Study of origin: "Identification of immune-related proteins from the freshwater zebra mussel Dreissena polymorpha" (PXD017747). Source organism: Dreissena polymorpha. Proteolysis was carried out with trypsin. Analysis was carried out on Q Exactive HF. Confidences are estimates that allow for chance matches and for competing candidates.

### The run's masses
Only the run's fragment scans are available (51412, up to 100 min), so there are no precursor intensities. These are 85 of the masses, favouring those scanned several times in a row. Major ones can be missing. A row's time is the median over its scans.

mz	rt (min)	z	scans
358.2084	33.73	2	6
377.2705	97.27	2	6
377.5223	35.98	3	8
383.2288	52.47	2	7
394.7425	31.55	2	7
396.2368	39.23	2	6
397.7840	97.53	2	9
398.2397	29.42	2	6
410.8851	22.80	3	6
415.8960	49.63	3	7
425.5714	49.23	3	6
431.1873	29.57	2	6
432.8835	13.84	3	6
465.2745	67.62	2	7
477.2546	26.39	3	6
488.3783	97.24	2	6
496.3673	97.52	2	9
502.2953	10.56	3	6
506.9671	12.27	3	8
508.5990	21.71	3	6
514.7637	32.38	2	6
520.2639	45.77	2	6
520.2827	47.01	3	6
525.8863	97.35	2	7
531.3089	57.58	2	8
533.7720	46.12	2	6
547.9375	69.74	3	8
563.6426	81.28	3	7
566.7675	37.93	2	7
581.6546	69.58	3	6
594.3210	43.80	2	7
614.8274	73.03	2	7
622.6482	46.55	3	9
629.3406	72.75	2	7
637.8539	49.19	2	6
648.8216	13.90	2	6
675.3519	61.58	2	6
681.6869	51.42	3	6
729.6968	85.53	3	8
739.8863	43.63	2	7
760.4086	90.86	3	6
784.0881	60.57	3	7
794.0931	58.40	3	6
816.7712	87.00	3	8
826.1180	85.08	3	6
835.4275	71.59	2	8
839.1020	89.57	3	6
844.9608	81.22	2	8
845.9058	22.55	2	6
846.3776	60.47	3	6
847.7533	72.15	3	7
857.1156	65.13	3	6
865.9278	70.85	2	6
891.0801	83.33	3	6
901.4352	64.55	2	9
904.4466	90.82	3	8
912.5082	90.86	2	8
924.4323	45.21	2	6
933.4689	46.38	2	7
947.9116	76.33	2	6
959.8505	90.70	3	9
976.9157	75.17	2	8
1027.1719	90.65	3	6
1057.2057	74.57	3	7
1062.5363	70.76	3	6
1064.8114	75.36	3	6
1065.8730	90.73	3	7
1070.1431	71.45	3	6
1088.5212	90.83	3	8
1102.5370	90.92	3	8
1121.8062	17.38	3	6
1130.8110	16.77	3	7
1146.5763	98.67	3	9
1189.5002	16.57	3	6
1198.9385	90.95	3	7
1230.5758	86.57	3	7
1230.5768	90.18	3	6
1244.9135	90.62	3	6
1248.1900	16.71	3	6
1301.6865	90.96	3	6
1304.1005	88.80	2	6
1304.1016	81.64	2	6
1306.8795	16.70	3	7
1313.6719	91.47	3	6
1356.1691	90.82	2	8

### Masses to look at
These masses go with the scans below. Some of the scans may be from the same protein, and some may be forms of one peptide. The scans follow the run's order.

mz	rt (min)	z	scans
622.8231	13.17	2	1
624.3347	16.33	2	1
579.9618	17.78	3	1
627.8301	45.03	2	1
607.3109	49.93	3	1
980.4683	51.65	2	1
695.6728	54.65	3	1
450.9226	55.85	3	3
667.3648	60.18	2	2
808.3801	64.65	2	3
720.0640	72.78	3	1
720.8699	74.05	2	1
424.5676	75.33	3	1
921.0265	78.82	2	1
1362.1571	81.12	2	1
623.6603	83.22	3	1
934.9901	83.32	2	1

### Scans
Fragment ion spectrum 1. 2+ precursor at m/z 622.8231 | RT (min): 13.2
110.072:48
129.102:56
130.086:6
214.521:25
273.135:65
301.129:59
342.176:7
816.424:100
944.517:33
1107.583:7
Fragment assignments: 816.424 y8, 944.517 y9, 1107.583 y10, 301.129 b2, 342.176 y3-NH3, 273.135 a2, 110.072 Imm-H
Candidate: HYKPSSSVPSR (90%)

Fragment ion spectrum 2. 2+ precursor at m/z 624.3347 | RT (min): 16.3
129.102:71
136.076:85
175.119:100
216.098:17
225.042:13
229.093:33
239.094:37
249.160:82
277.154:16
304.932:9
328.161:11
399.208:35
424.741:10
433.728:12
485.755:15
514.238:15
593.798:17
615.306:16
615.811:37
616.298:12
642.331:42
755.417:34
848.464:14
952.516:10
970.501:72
Fragment assignments: 175.119 y1, 399.208 y3, 514.238 y4, 642.331 y5, 755.417 y6, 970.501 y8, 485.755 y8++, 277.154 b2, 848.464 b7, 433.728 y7-NH3++, 249.160 a2, 615.306 precursor-NH3++, 216.098 int(SQ), 136.076 Imm-Y, 615.811 precursor-NH3++ M+1
Candidate: YISQLKDSHR at M+1 (99%)

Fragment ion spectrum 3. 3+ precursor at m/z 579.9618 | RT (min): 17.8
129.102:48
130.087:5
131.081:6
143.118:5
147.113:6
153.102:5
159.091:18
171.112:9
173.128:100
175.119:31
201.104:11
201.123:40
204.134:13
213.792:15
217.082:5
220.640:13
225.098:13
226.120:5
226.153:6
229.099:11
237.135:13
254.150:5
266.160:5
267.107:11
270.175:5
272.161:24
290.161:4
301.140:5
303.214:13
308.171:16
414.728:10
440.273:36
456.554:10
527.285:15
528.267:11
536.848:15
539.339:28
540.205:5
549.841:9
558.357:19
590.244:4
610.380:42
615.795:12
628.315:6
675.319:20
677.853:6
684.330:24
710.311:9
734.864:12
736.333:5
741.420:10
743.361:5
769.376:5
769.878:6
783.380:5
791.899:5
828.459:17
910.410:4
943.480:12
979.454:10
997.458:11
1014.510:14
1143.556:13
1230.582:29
Fragment assignments: 175.119 y1, 303.214 y2, 440.273 y3, 220.640 y3++, 539.339 y4, 270.175 y4++, 610.380 y5, 741.420 y6, 828.459 y7, 414.728 y7++, 943.480 y8, 1014.510 y9, 1143.556 y10, 1230.582 y11, 615.795 y11++, 684.330 y12++, 769.376 y14++, 201.123 b2, 272.161 b3, 910.410 b9, 997.458 b10, 675.319 y12-H2O++, 254.150 b3-H2O, 979.454 b10-H2O, 173.128 a2, 143.118 int(VA-CO), 171.112 int(VA), 217.082 int(SE), 225.098 int(HS), 237.135 int(VH), 266.160 int(HK), 308.171 int(AVH), 769.878 y14++ M+1
Candidate: TVAVHSEADSMAVHKR (99%)

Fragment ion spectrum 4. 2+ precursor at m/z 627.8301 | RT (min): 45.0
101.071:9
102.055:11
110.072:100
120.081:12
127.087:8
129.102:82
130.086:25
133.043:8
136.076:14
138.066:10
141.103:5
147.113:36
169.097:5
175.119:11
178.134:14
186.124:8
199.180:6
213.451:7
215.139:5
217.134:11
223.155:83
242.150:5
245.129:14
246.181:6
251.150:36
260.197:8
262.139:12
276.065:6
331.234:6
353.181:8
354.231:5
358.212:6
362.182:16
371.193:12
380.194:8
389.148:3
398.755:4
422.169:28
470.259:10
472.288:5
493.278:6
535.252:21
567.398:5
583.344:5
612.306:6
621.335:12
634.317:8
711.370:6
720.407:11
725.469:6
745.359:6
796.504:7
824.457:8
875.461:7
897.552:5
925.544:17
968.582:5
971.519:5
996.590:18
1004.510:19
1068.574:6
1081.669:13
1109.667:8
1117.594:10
Fragment assignments: 147.113 y1, 262.139 y2, 422.169 y3, 535.252 y4, 634.317 y5, 875.461 y7, 1004.510 y8, 1117.594 y9, 251.150 b2, 380.194 b3, 493.278 b4, 621.335 b5, 720.407 b6, 129.102 y1-H2O, 130.086 y1-NH3, 745.359 y6-NH3, 362.182 b3-H2O, 223.155 a2, 242.150 int(IQ), 276.065 int(C[Carbamidomethyl]D), 353.181 int(EIQ-H2O), 371.193 int(EIQ), 389.148 int(LC[Carbamidomethyl]D), 470.259 int(EIQV), 101.071 Imm-Q, 102.055 Imm-E, 110.072 Imm-H, 133.043 Imm-C(cam)
Candidate: HIEIQVLC[Carbamidomethyl]DK (99%)

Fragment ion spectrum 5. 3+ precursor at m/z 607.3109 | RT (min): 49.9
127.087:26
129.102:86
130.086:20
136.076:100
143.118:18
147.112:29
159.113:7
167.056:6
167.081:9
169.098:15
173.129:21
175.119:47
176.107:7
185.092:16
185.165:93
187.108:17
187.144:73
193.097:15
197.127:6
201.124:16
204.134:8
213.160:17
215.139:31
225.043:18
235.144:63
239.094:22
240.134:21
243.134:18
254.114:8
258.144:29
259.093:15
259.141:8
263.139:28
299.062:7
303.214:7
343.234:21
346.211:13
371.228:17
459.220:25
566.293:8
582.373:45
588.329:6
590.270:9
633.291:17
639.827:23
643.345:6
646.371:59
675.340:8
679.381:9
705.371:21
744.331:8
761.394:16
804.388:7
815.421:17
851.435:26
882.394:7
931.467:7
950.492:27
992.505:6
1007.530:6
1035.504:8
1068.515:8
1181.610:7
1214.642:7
Fragment assignments: 147.112 y1, 303.214 y2, 646.371 y5, 761.394 y6, 1007.530 y8, 1181.610 y10, 639.827 y11++, 675.340 y12++, 804.388 y14++, 213.160 b2, 129.102 y1-H2O, 130.086 y1-NH3, 582.373 y5-CH4SO, 1214.642 y11-CH4SO, 643.345 y12-CH4SO++, 185.165 a2, 459.220 int(FVDP)
Candidate: VLEEAPSSFVDPVM[Oxidation]RK (99%)

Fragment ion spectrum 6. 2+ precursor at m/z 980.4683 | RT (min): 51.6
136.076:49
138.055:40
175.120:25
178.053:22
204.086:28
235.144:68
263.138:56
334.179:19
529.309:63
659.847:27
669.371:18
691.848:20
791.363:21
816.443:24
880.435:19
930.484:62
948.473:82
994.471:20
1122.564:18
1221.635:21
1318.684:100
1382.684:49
Fragment assignments: 175.120 y1, 529.309 y5, 880.435 y8, 994.471 y9, 1122.564 y10, 1382.684 y12, 691.848 y12++, 263.138 b2, 334.179 b3, 669.371 y7-CH4SO, 930.484 y9-CH4SO, 1221.635 y11-CH4SO, 1318.684 y12-CH4SO, 659.847 y12-CH4SO++, 235.144 a2, 948.473 precursor-CH4SO++, 136.076 Imm-Y
Candidate: VYAEDPYKNFGM[Oxidation]PSIGR (99%)

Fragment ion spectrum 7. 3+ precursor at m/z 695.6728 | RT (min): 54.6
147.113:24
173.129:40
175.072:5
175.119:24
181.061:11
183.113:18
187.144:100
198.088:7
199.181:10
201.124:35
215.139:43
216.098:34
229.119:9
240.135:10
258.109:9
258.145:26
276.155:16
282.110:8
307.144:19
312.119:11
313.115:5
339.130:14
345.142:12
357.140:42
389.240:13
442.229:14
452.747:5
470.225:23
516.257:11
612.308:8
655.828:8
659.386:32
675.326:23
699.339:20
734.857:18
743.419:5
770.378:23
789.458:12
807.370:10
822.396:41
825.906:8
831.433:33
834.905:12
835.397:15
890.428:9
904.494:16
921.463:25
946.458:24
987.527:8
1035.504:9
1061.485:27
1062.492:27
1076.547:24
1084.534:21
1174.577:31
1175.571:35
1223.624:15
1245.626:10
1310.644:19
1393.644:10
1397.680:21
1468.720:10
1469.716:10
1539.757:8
Fragment assignments: 147.113 y1, 276.155 y2, 389.240 y3, 789.458 y6, 904.494 y7, 452.747 y7++, 1076.547 y9, 1223.624 y10, 612.308 y10++, 1310.644 y11, 655.828 y11++, 1397.680 y12, 699.339 y12++, 1468.720 y13, 734.857 y13++, 1539.757 y14, 770.378 y14++, 834.905 y15++, 201.124 b2, 258.145 y2-H2O, 825.906 y15-H2O++, 890.428 y16-NH3++, 183.113 b2-H2O, 173.129 a2, 345.142 int(SQE), 516.257 int(DRML), 1469.716 y13 M+1
Candidate: LSSQEAASSFGDDRMLIEK at M+1 (99%)

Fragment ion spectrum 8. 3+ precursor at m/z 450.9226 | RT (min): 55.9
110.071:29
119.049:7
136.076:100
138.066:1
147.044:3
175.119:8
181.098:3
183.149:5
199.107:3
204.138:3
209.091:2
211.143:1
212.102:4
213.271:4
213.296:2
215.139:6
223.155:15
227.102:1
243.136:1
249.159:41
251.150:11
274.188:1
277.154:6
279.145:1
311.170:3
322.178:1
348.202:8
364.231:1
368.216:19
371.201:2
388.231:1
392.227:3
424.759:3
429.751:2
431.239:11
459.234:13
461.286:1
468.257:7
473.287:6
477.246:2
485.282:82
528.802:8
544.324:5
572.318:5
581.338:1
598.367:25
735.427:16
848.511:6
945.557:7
Fragment assignments: 175.119 y1, 274.188 y2, 388.231 y3, 485.282 y4, 598.367 y5, 735.427 y6, 368.216 y6++, 848.511 y7, 424.759 y7++, 945.557 y8, 473.287 y8++, 277.154 b2, 371.201 y3-NH3, 468.257 y4-NH3, 581.338 y5-NH3, 528.802 y9-H2O++, 249.159 a2, 183.149 int(PL-CO), 199.107 int(EP-CO), 209.091 int(EP-H2O), 211.143 int(PL), 212.102 int(PN), 215.139 int(IE-CO), 223.155 int(LH-CO), 227.102 int(EP), 243.136 int(IE), 251.150 int(LH), 311.170 int(PNV), 348.202 int(PLH), 461.286 int(PLHI), 477.246 int(EPLH), 110.071 Imm-H, 136.076 Imm-Y
Candidate: YIEPLHIPNVR (99%)

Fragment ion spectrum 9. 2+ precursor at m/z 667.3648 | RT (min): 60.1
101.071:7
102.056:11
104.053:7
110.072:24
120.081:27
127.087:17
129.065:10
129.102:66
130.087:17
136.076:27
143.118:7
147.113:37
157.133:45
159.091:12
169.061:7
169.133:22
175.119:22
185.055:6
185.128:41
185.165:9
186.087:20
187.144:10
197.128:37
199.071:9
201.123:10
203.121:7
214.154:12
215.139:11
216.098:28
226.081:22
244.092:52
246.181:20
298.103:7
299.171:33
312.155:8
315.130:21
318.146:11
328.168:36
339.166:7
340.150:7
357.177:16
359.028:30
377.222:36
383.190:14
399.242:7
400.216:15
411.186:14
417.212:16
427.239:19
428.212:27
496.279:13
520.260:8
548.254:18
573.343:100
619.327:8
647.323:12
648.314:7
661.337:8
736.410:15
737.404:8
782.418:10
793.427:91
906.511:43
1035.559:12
Fragment assignments: 147.113 y1, 246.181 y2, 377.222 y3, 573.343 y5, 736.410 y6, 793.427 y7, 906.511 y8, 1035.559 y9, 185.128 b2, 299.171 b3, 428.212 b4, 129.102 y1-H2O, 130.087 y1-NH3, 411.186 b4-NH3, 157.133 a2, 400.216 a4, 169.133 int(PV-CO), 186.087 int(AN), 197.128 int(PV), 216.098 int(NE-CO), 226.081 int(NE-H2O), 244.092 int(NE), 315.130 int(ANE), 318.146 int(GYP), 328.168 int(PVM), 339.166 int(NEI-H2O), 357.177 int(NEI), 417.212 int(GYPV), 427.239 int(PVMV), 102.056 Imm-E, 104.053 Imm-M, 136.076 Imm-Y
Candidate: LANEIGYPVMVK (99%)

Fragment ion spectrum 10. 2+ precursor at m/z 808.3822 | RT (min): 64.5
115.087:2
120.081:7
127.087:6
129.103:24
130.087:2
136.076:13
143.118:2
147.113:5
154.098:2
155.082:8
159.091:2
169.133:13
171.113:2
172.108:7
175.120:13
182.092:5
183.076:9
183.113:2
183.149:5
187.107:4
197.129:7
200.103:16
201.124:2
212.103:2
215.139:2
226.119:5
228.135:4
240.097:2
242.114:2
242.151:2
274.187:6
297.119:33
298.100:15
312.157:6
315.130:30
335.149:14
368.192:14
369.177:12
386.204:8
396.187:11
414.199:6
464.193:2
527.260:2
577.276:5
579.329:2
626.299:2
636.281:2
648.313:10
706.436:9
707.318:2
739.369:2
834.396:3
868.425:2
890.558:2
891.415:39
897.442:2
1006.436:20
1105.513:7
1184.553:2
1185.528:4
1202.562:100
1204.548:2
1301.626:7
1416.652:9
Fragment assignments: 175.120 y1, 335.149 y2, 464.193 y3, 577.276 y4, 648.313 y5, 834.396 y6, 891.415 y7, 1006.436 y8, 1105.513 y9, 1202.562 y10, 1301.626 y11, 1416.652 y12, 200.103 b2, 315.130 b3, 414.199 b4, 1184.553 y10-H2O, 1185.528 y10-NH3, 182.092 b2-H2O, 183.076 b2-NH3, 297.119 b3-H2O, 298.100 b3-NH3, 396.187 b4-H2O, 172.108 a2, 386.204 a4, 169.133 int(VP-CO), 197.129 int(VP), 312.157 int(DVP), 369.177 int(PVDG), 159.091 Imm-W
Candidate: QADVPVDGWALEC[Carbamidomethyl]R (99%)

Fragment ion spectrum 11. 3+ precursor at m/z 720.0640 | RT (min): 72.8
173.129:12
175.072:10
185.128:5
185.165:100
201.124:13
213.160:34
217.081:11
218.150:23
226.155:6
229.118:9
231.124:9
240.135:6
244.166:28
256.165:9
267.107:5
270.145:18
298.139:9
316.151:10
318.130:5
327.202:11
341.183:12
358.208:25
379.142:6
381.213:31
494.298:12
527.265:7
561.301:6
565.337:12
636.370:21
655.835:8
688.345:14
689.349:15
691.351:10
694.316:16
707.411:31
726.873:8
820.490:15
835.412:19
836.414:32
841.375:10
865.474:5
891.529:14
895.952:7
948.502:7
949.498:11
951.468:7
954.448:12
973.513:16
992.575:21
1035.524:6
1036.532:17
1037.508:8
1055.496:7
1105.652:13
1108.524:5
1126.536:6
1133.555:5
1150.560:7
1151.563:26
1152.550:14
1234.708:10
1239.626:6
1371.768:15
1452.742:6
Fragment assignments: 218.150 y2, 381.213 y3, 494.298 y4, 565.337 y5, 636.370 y6, 707.411 y7, 820.490 y8, 891.529 y9, 992.575 y10, 1105.652 y11, 1234.708 y12, 1371.768 y13, 865.474 y16++, 973.513 y18++, 213.160 b2, 527.265 b9++, 201.124 y2-NH3, 1035.524 b9-H2O, 185.165 a2, 185.128 int(AL), 217.081 int(SE), 256.165 int(ALA), 267.107 int(HE), 318.130 int(SET), 327.202 int(ALAA)
Candidate: VLSETEKHELTALAAALYAK (99%)
Probable second peptide in the scan: SSIDSLFC[Carbamidomethyl]AVNPK, charge 2, m/z 719.36; its peaks: 175.072 b2, 244.166 y2, 358.208 y3, 688.345 y6, 835.412 y7, 948.502 y8, 1150.560 y10

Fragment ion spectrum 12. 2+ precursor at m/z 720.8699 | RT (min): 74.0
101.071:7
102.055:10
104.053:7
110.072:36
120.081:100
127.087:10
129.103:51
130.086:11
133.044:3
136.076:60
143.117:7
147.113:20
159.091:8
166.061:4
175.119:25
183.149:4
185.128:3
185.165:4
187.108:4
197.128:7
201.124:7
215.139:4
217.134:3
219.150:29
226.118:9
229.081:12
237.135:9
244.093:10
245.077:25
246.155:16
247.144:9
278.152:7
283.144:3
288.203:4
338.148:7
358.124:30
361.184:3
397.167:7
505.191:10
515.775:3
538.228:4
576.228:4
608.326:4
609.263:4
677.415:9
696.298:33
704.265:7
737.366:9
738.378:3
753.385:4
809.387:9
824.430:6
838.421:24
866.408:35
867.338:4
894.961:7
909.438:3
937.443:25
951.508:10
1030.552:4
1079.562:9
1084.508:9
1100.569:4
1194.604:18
Fragment assignments: 175.119 y1, 737.366 y5, 838.421 y6, 951.508 y7, 1079.562 y8, 1194.604 y9, 247.144 b2, 219.150 a2, 101.071 Imm-Q, 120.081 Imm-F, 136.076 Imm-Y, 159.091 Imm-W
Candidate: FVDQLTNWYVR (99%)

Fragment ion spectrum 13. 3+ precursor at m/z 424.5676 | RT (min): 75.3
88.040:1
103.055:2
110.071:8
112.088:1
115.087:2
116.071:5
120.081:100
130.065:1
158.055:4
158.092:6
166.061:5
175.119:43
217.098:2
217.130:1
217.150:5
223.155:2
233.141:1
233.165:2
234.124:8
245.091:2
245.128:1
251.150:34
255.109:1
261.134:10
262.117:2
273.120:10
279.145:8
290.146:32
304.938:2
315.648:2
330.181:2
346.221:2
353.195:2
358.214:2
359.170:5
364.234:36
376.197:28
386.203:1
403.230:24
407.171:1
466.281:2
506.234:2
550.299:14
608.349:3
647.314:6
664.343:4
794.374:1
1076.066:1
Fragment assignments: 175.119 y1, 290.146 y2, 403.230 y3, 550.299 y4, 664.343 y5, 251.150 b2, 364.234 b3, 608.349 b5, 158.092 y1-NH3, 273.120 y2-NH3, 386.203 y3-NH3, 647.314 y5-NH3, 794.374 y6-NH3, 233.141 b2-H2O, 346.221 b3-H2O, 223.155 a2, 234.124 int(FN-CO), 245.128 int(PF), 262.117 int(FN), 358.214 int(LPF), 359.170 int(PFN), 88.040 Imm-D, 110.071 Imm-H, 112.088 Imm-R-NH3, 120.081 Imm-F
Candidate: LHLPFNFLDR (99%)

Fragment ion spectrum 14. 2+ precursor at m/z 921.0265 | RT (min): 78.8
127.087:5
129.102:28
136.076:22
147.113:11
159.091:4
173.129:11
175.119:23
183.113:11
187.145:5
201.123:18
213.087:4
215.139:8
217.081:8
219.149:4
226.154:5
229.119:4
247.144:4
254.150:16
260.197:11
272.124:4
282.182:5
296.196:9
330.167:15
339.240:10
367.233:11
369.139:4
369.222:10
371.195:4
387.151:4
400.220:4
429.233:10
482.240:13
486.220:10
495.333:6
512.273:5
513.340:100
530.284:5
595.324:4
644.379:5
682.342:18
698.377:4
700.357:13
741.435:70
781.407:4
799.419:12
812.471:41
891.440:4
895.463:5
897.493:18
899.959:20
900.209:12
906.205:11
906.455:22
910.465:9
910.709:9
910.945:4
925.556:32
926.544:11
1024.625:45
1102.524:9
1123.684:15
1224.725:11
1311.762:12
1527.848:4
Fragment assignments: 147.113 y1, 260.197 y2, 513.340 y5, 644.379 y6, 741.435 y7, 812.471 y8, 925.556 y9, 1024.625 y10, 1123.684 y11, 1224.725 y12, 1311.762 y13, 1527.848 y15, 201.123 b2, 429.233 b4, 530.284 b5, 129.102 y1-H2O, 183.113 b2-H2O, 296.196 b3-H2O, 512.273 b5-H2O, 700.357 b7-H2O, 799.419 b8-H2O, 173.129 a2, 187.145 int(TL-CO), 215.139 int(TL), 217.081 int(DT), 229.119 int(LD), 254.150 int(PGV), 282.182 int(LAP), 330.167 int(TLD), 367.233 int(PGVL), 482.240 int(PMPGV), 595.324 int(PMPGVL)
Candidate: VTLDTSTVVLAPMPGVLK (99%)

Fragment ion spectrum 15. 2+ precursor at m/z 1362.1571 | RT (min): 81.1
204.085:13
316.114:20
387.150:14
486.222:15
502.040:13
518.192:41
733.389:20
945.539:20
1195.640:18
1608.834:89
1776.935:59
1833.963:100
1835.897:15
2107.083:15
Fragment assignments: 733.389 y6, 945.539 y8, 1195.640 y10, 1608.834 y14, 1776.935 y16, 1833.963 y17, 2107.083 y19, 518.192 b5, 316.114 int(ADE), 387.150 int(ADEA)
Candidate: MADEAVC[Carbamidomethyl]IGPAPTSQSYLVMDNILK (90%)

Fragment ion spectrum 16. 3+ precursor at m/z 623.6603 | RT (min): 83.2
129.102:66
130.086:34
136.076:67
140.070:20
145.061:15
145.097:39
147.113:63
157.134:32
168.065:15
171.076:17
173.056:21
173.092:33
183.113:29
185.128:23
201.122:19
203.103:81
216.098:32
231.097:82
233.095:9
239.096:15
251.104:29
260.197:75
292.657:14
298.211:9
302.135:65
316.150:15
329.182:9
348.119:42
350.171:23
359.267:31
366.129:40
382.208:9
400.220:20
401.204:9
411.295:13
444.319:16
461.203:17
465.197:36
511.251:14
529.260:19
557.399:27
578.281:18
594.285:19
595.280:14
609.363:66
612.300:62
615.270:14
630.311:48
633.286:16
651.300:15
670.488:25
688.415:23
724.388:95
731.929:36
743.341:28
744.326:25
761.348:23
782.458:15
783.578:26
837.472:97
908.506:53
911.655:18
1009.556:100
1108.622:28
Fragment assignments: 147.113 y1, 260.197 y2, 359.267 y3, 609.363 y5, 724.388 y6, 837.472 y7, 908.506 y8, 1009.556 y9, 1108.622 y10, 231.097 b2, 302.135 b3, 529.260 b5, 630.311 b6, 761.348 b7, 129.102 y1-H2O, 130.086 y1-NH3, 511.251 b5-H2O, 612.300 b6-H2O, 743.341 b7-H2O, 744.326 b7-NH3, 203.103 a2, 145.097 int(TA-CO), 157.134 int(AL-CO), 173.092 int(TA), 183.113 int(VT-H2O), 185.128 int(AL), 201.122 int(VT), 216.098 int(NT), 233.095 int(TM), 251.104 int(SY), 316.150 int(LDS), 329.182 int(LNT), 348.119 int(DSY-H2O), 350.171 int(SYV), 366.129 int(DSY), 400.220 int(ALNT), 401.204 int(TALD), 465.197 int(DSYV), 136.076 Imm-Y
Candidate: TEALNTMVTALDSYVIK (99%)

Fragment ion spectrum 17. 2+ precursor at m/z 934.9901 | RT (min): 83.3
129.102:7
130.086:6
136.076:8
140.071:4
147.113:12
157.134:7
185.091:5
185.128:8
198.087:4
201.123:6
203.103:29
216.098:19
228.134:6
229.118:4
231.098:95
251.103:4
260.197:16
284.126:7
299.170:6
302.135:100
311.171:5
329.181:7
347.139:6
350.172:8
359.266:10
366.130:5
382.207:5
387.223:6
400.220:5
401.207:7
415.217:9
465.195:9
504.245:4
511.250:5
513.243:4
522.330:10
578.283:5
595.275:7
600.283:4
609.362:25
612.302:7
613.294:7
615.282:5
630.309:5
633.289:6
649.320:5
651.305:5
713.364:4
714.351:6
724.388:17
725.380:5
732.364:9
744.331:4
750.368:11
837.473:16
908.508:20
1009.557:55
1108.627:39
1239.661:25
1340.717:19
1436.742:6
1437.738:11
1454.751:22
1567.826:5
Same neutral mass as scan 16, at another charge and at about the same time. Recurring here: that scan's y2, y3, y5, y6, y7, y8, y9 and y10.
Fragment assignments: 147.113 y1, 260.197 y2, 359.266 y3, 522.330 y4, 609.362 y5, 724.388 y6, 837.473 y7, 908.508 y8, 1009.557 y9, 1108.627 y10, 1239.661 y11, 1340.717 y12, 1454.751 y13, 1567.826 y14, 231.098 b2, 302.135 b3, 415.217 b4, 630.309 b6, 129.102 y1-H2O, 130.086 y1-NH3, 1436.742 y13-H2O, 1437.738 y13-NH3, 284.126 b3-H2O, 511.250 b5-H2O, 612.302 b6-H2O, 744.331 b7-NH3, 203.103 a2, 387.223 a4, 157.134 int(AL-CO), 185.128 int(AL), 198.087 int(NT-H2O), 201.123 int(VT), 216.098 int(NT), 228.134 int(LN), 229.118 int(LD), 251.103 int(SY), 299.170 int(ALN), 311.171 int(LNT-H2O), 329.181 int(LNT), 347.139 int(NTM), 350.172 int(SYV), 366.130 int(DSY), 400.220 int(ALNT), 401.207 int(TALD), 465.195 int(DSYV), 136.076 Imm-Y
Candidate: TEALNTMVTALDSYVIK (99%)

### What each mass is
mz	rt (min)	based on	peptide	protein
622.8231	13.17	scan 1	HYKPSSSVPSR	Methyltransferase type 11 domain-containing protein (A0A9D4R9N1)
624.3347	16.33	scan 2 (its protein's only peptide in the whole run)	YISQLKDSHR at M+1	Coatomer subunit epsilon (A0A9D4BYP7) (rests on one peptide)
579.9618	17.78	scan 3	TVAVHSEADSMAVHKR	Propionyl-CoA carboxylase alpha chain, mitochondrial (A0A9D4JEA1)
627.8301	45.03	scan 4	HIEIQVLC[Carbamidomethyl]DK	Propionyl-CoA carboxylase alpha chain, mitochondrial (A0A9D4JEA1)
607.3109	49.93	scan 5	VLEEAPSSFVDPVM[Oxidation]RK	Propionyl-CoA carboxylase alpha chain, mitochondrial (A0A9D4JEA1)
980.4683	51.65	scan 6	VYAEDPYKNFGM[Oxidation]PSIGR	Propionyl-CoA carboxylase alpha chain, mitochondrial (A0A9D4JEA1)
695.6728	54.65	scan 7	LSSQEAASSFGDDRMLIEK at M+1	Propionyl-CoA carboxylase alpha chain, mitochondrial (A0A9D4JEA1)
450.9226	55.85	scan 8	YIEPLHIPNVR	Propionyl-CoA carboxylase alpha chain, mitochondrial (A0A9D4JEA1)
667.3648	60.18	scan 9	LANEIGYPVMVK	Propionyl-CoA carboxylase alpha chain, mitochondrial (A0A9D4JEA1)
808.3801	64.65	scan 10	QADVPVDGWALEC[Carbamidomethyl]R	Propionyl-CoA carboxylase alpha chain, mitochondrial (A0A9D4JEA1)
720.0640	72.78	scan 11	VLSETEKHELTALAAALYAK	Propionyl-CoA carboxylase alpha chain, mitochondrial (A0A9D4JEA1)
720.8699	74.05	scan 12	FVDQLTNWYVR	Isoleucine--tRNA ligase, cytoplasmic (A0A9D4MP44)
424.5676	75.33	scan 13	LHLPFNFLDR	Methyltransferase type 11 domain-containing protein (A0A9D4R9N1)
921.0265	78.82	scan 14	VTLDTSTVVLAPMPGVLK	Propionyl-CoA carboxylase alpha chain, mitochondrial (A0A9D4JEA1)
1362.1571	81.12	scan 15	MADEAVC[Carbamidomethyl]IGPAPTSQSYLVMDNILK	Propionyl-CoA carboxylase alpha chain, mitochondrial (A0A9D4JEA1)
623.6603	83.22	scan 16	TEALNTMVTALDSYVIK	Propionyl-CoA carboxylase alpha chain, mitochondrial (A0A9D4JEA1)
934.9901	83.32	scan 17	TEALNTMVTALDSYVIK	Propionyl-CoA carboxylase alpha chain, mitochondrial (A0A9D4JEA1)

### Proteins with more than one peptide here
- Scans 1 and 13: 2 peptides of Methyltransferase type 11 domain-containing protein (DPMN_101365, A0A9D4R9N1). These scans cover residues 88-98 and 198-207 of its 295 residues.
- Scans 3, 4, 5, 6, 7, 8, 9, 10, 11, 14, 15, 16 and 17: 12 peptides of Propionyl-CoA carboxylase alpha chain, mitochondrial (DPMN_138067, A0A9D4JEA1). These scans cover residues 60-100, 179-190, 215-233, 240-249, 270-285, 357-387, 391-401, 431-447, 487-506 and 625-642 of its 699 residues.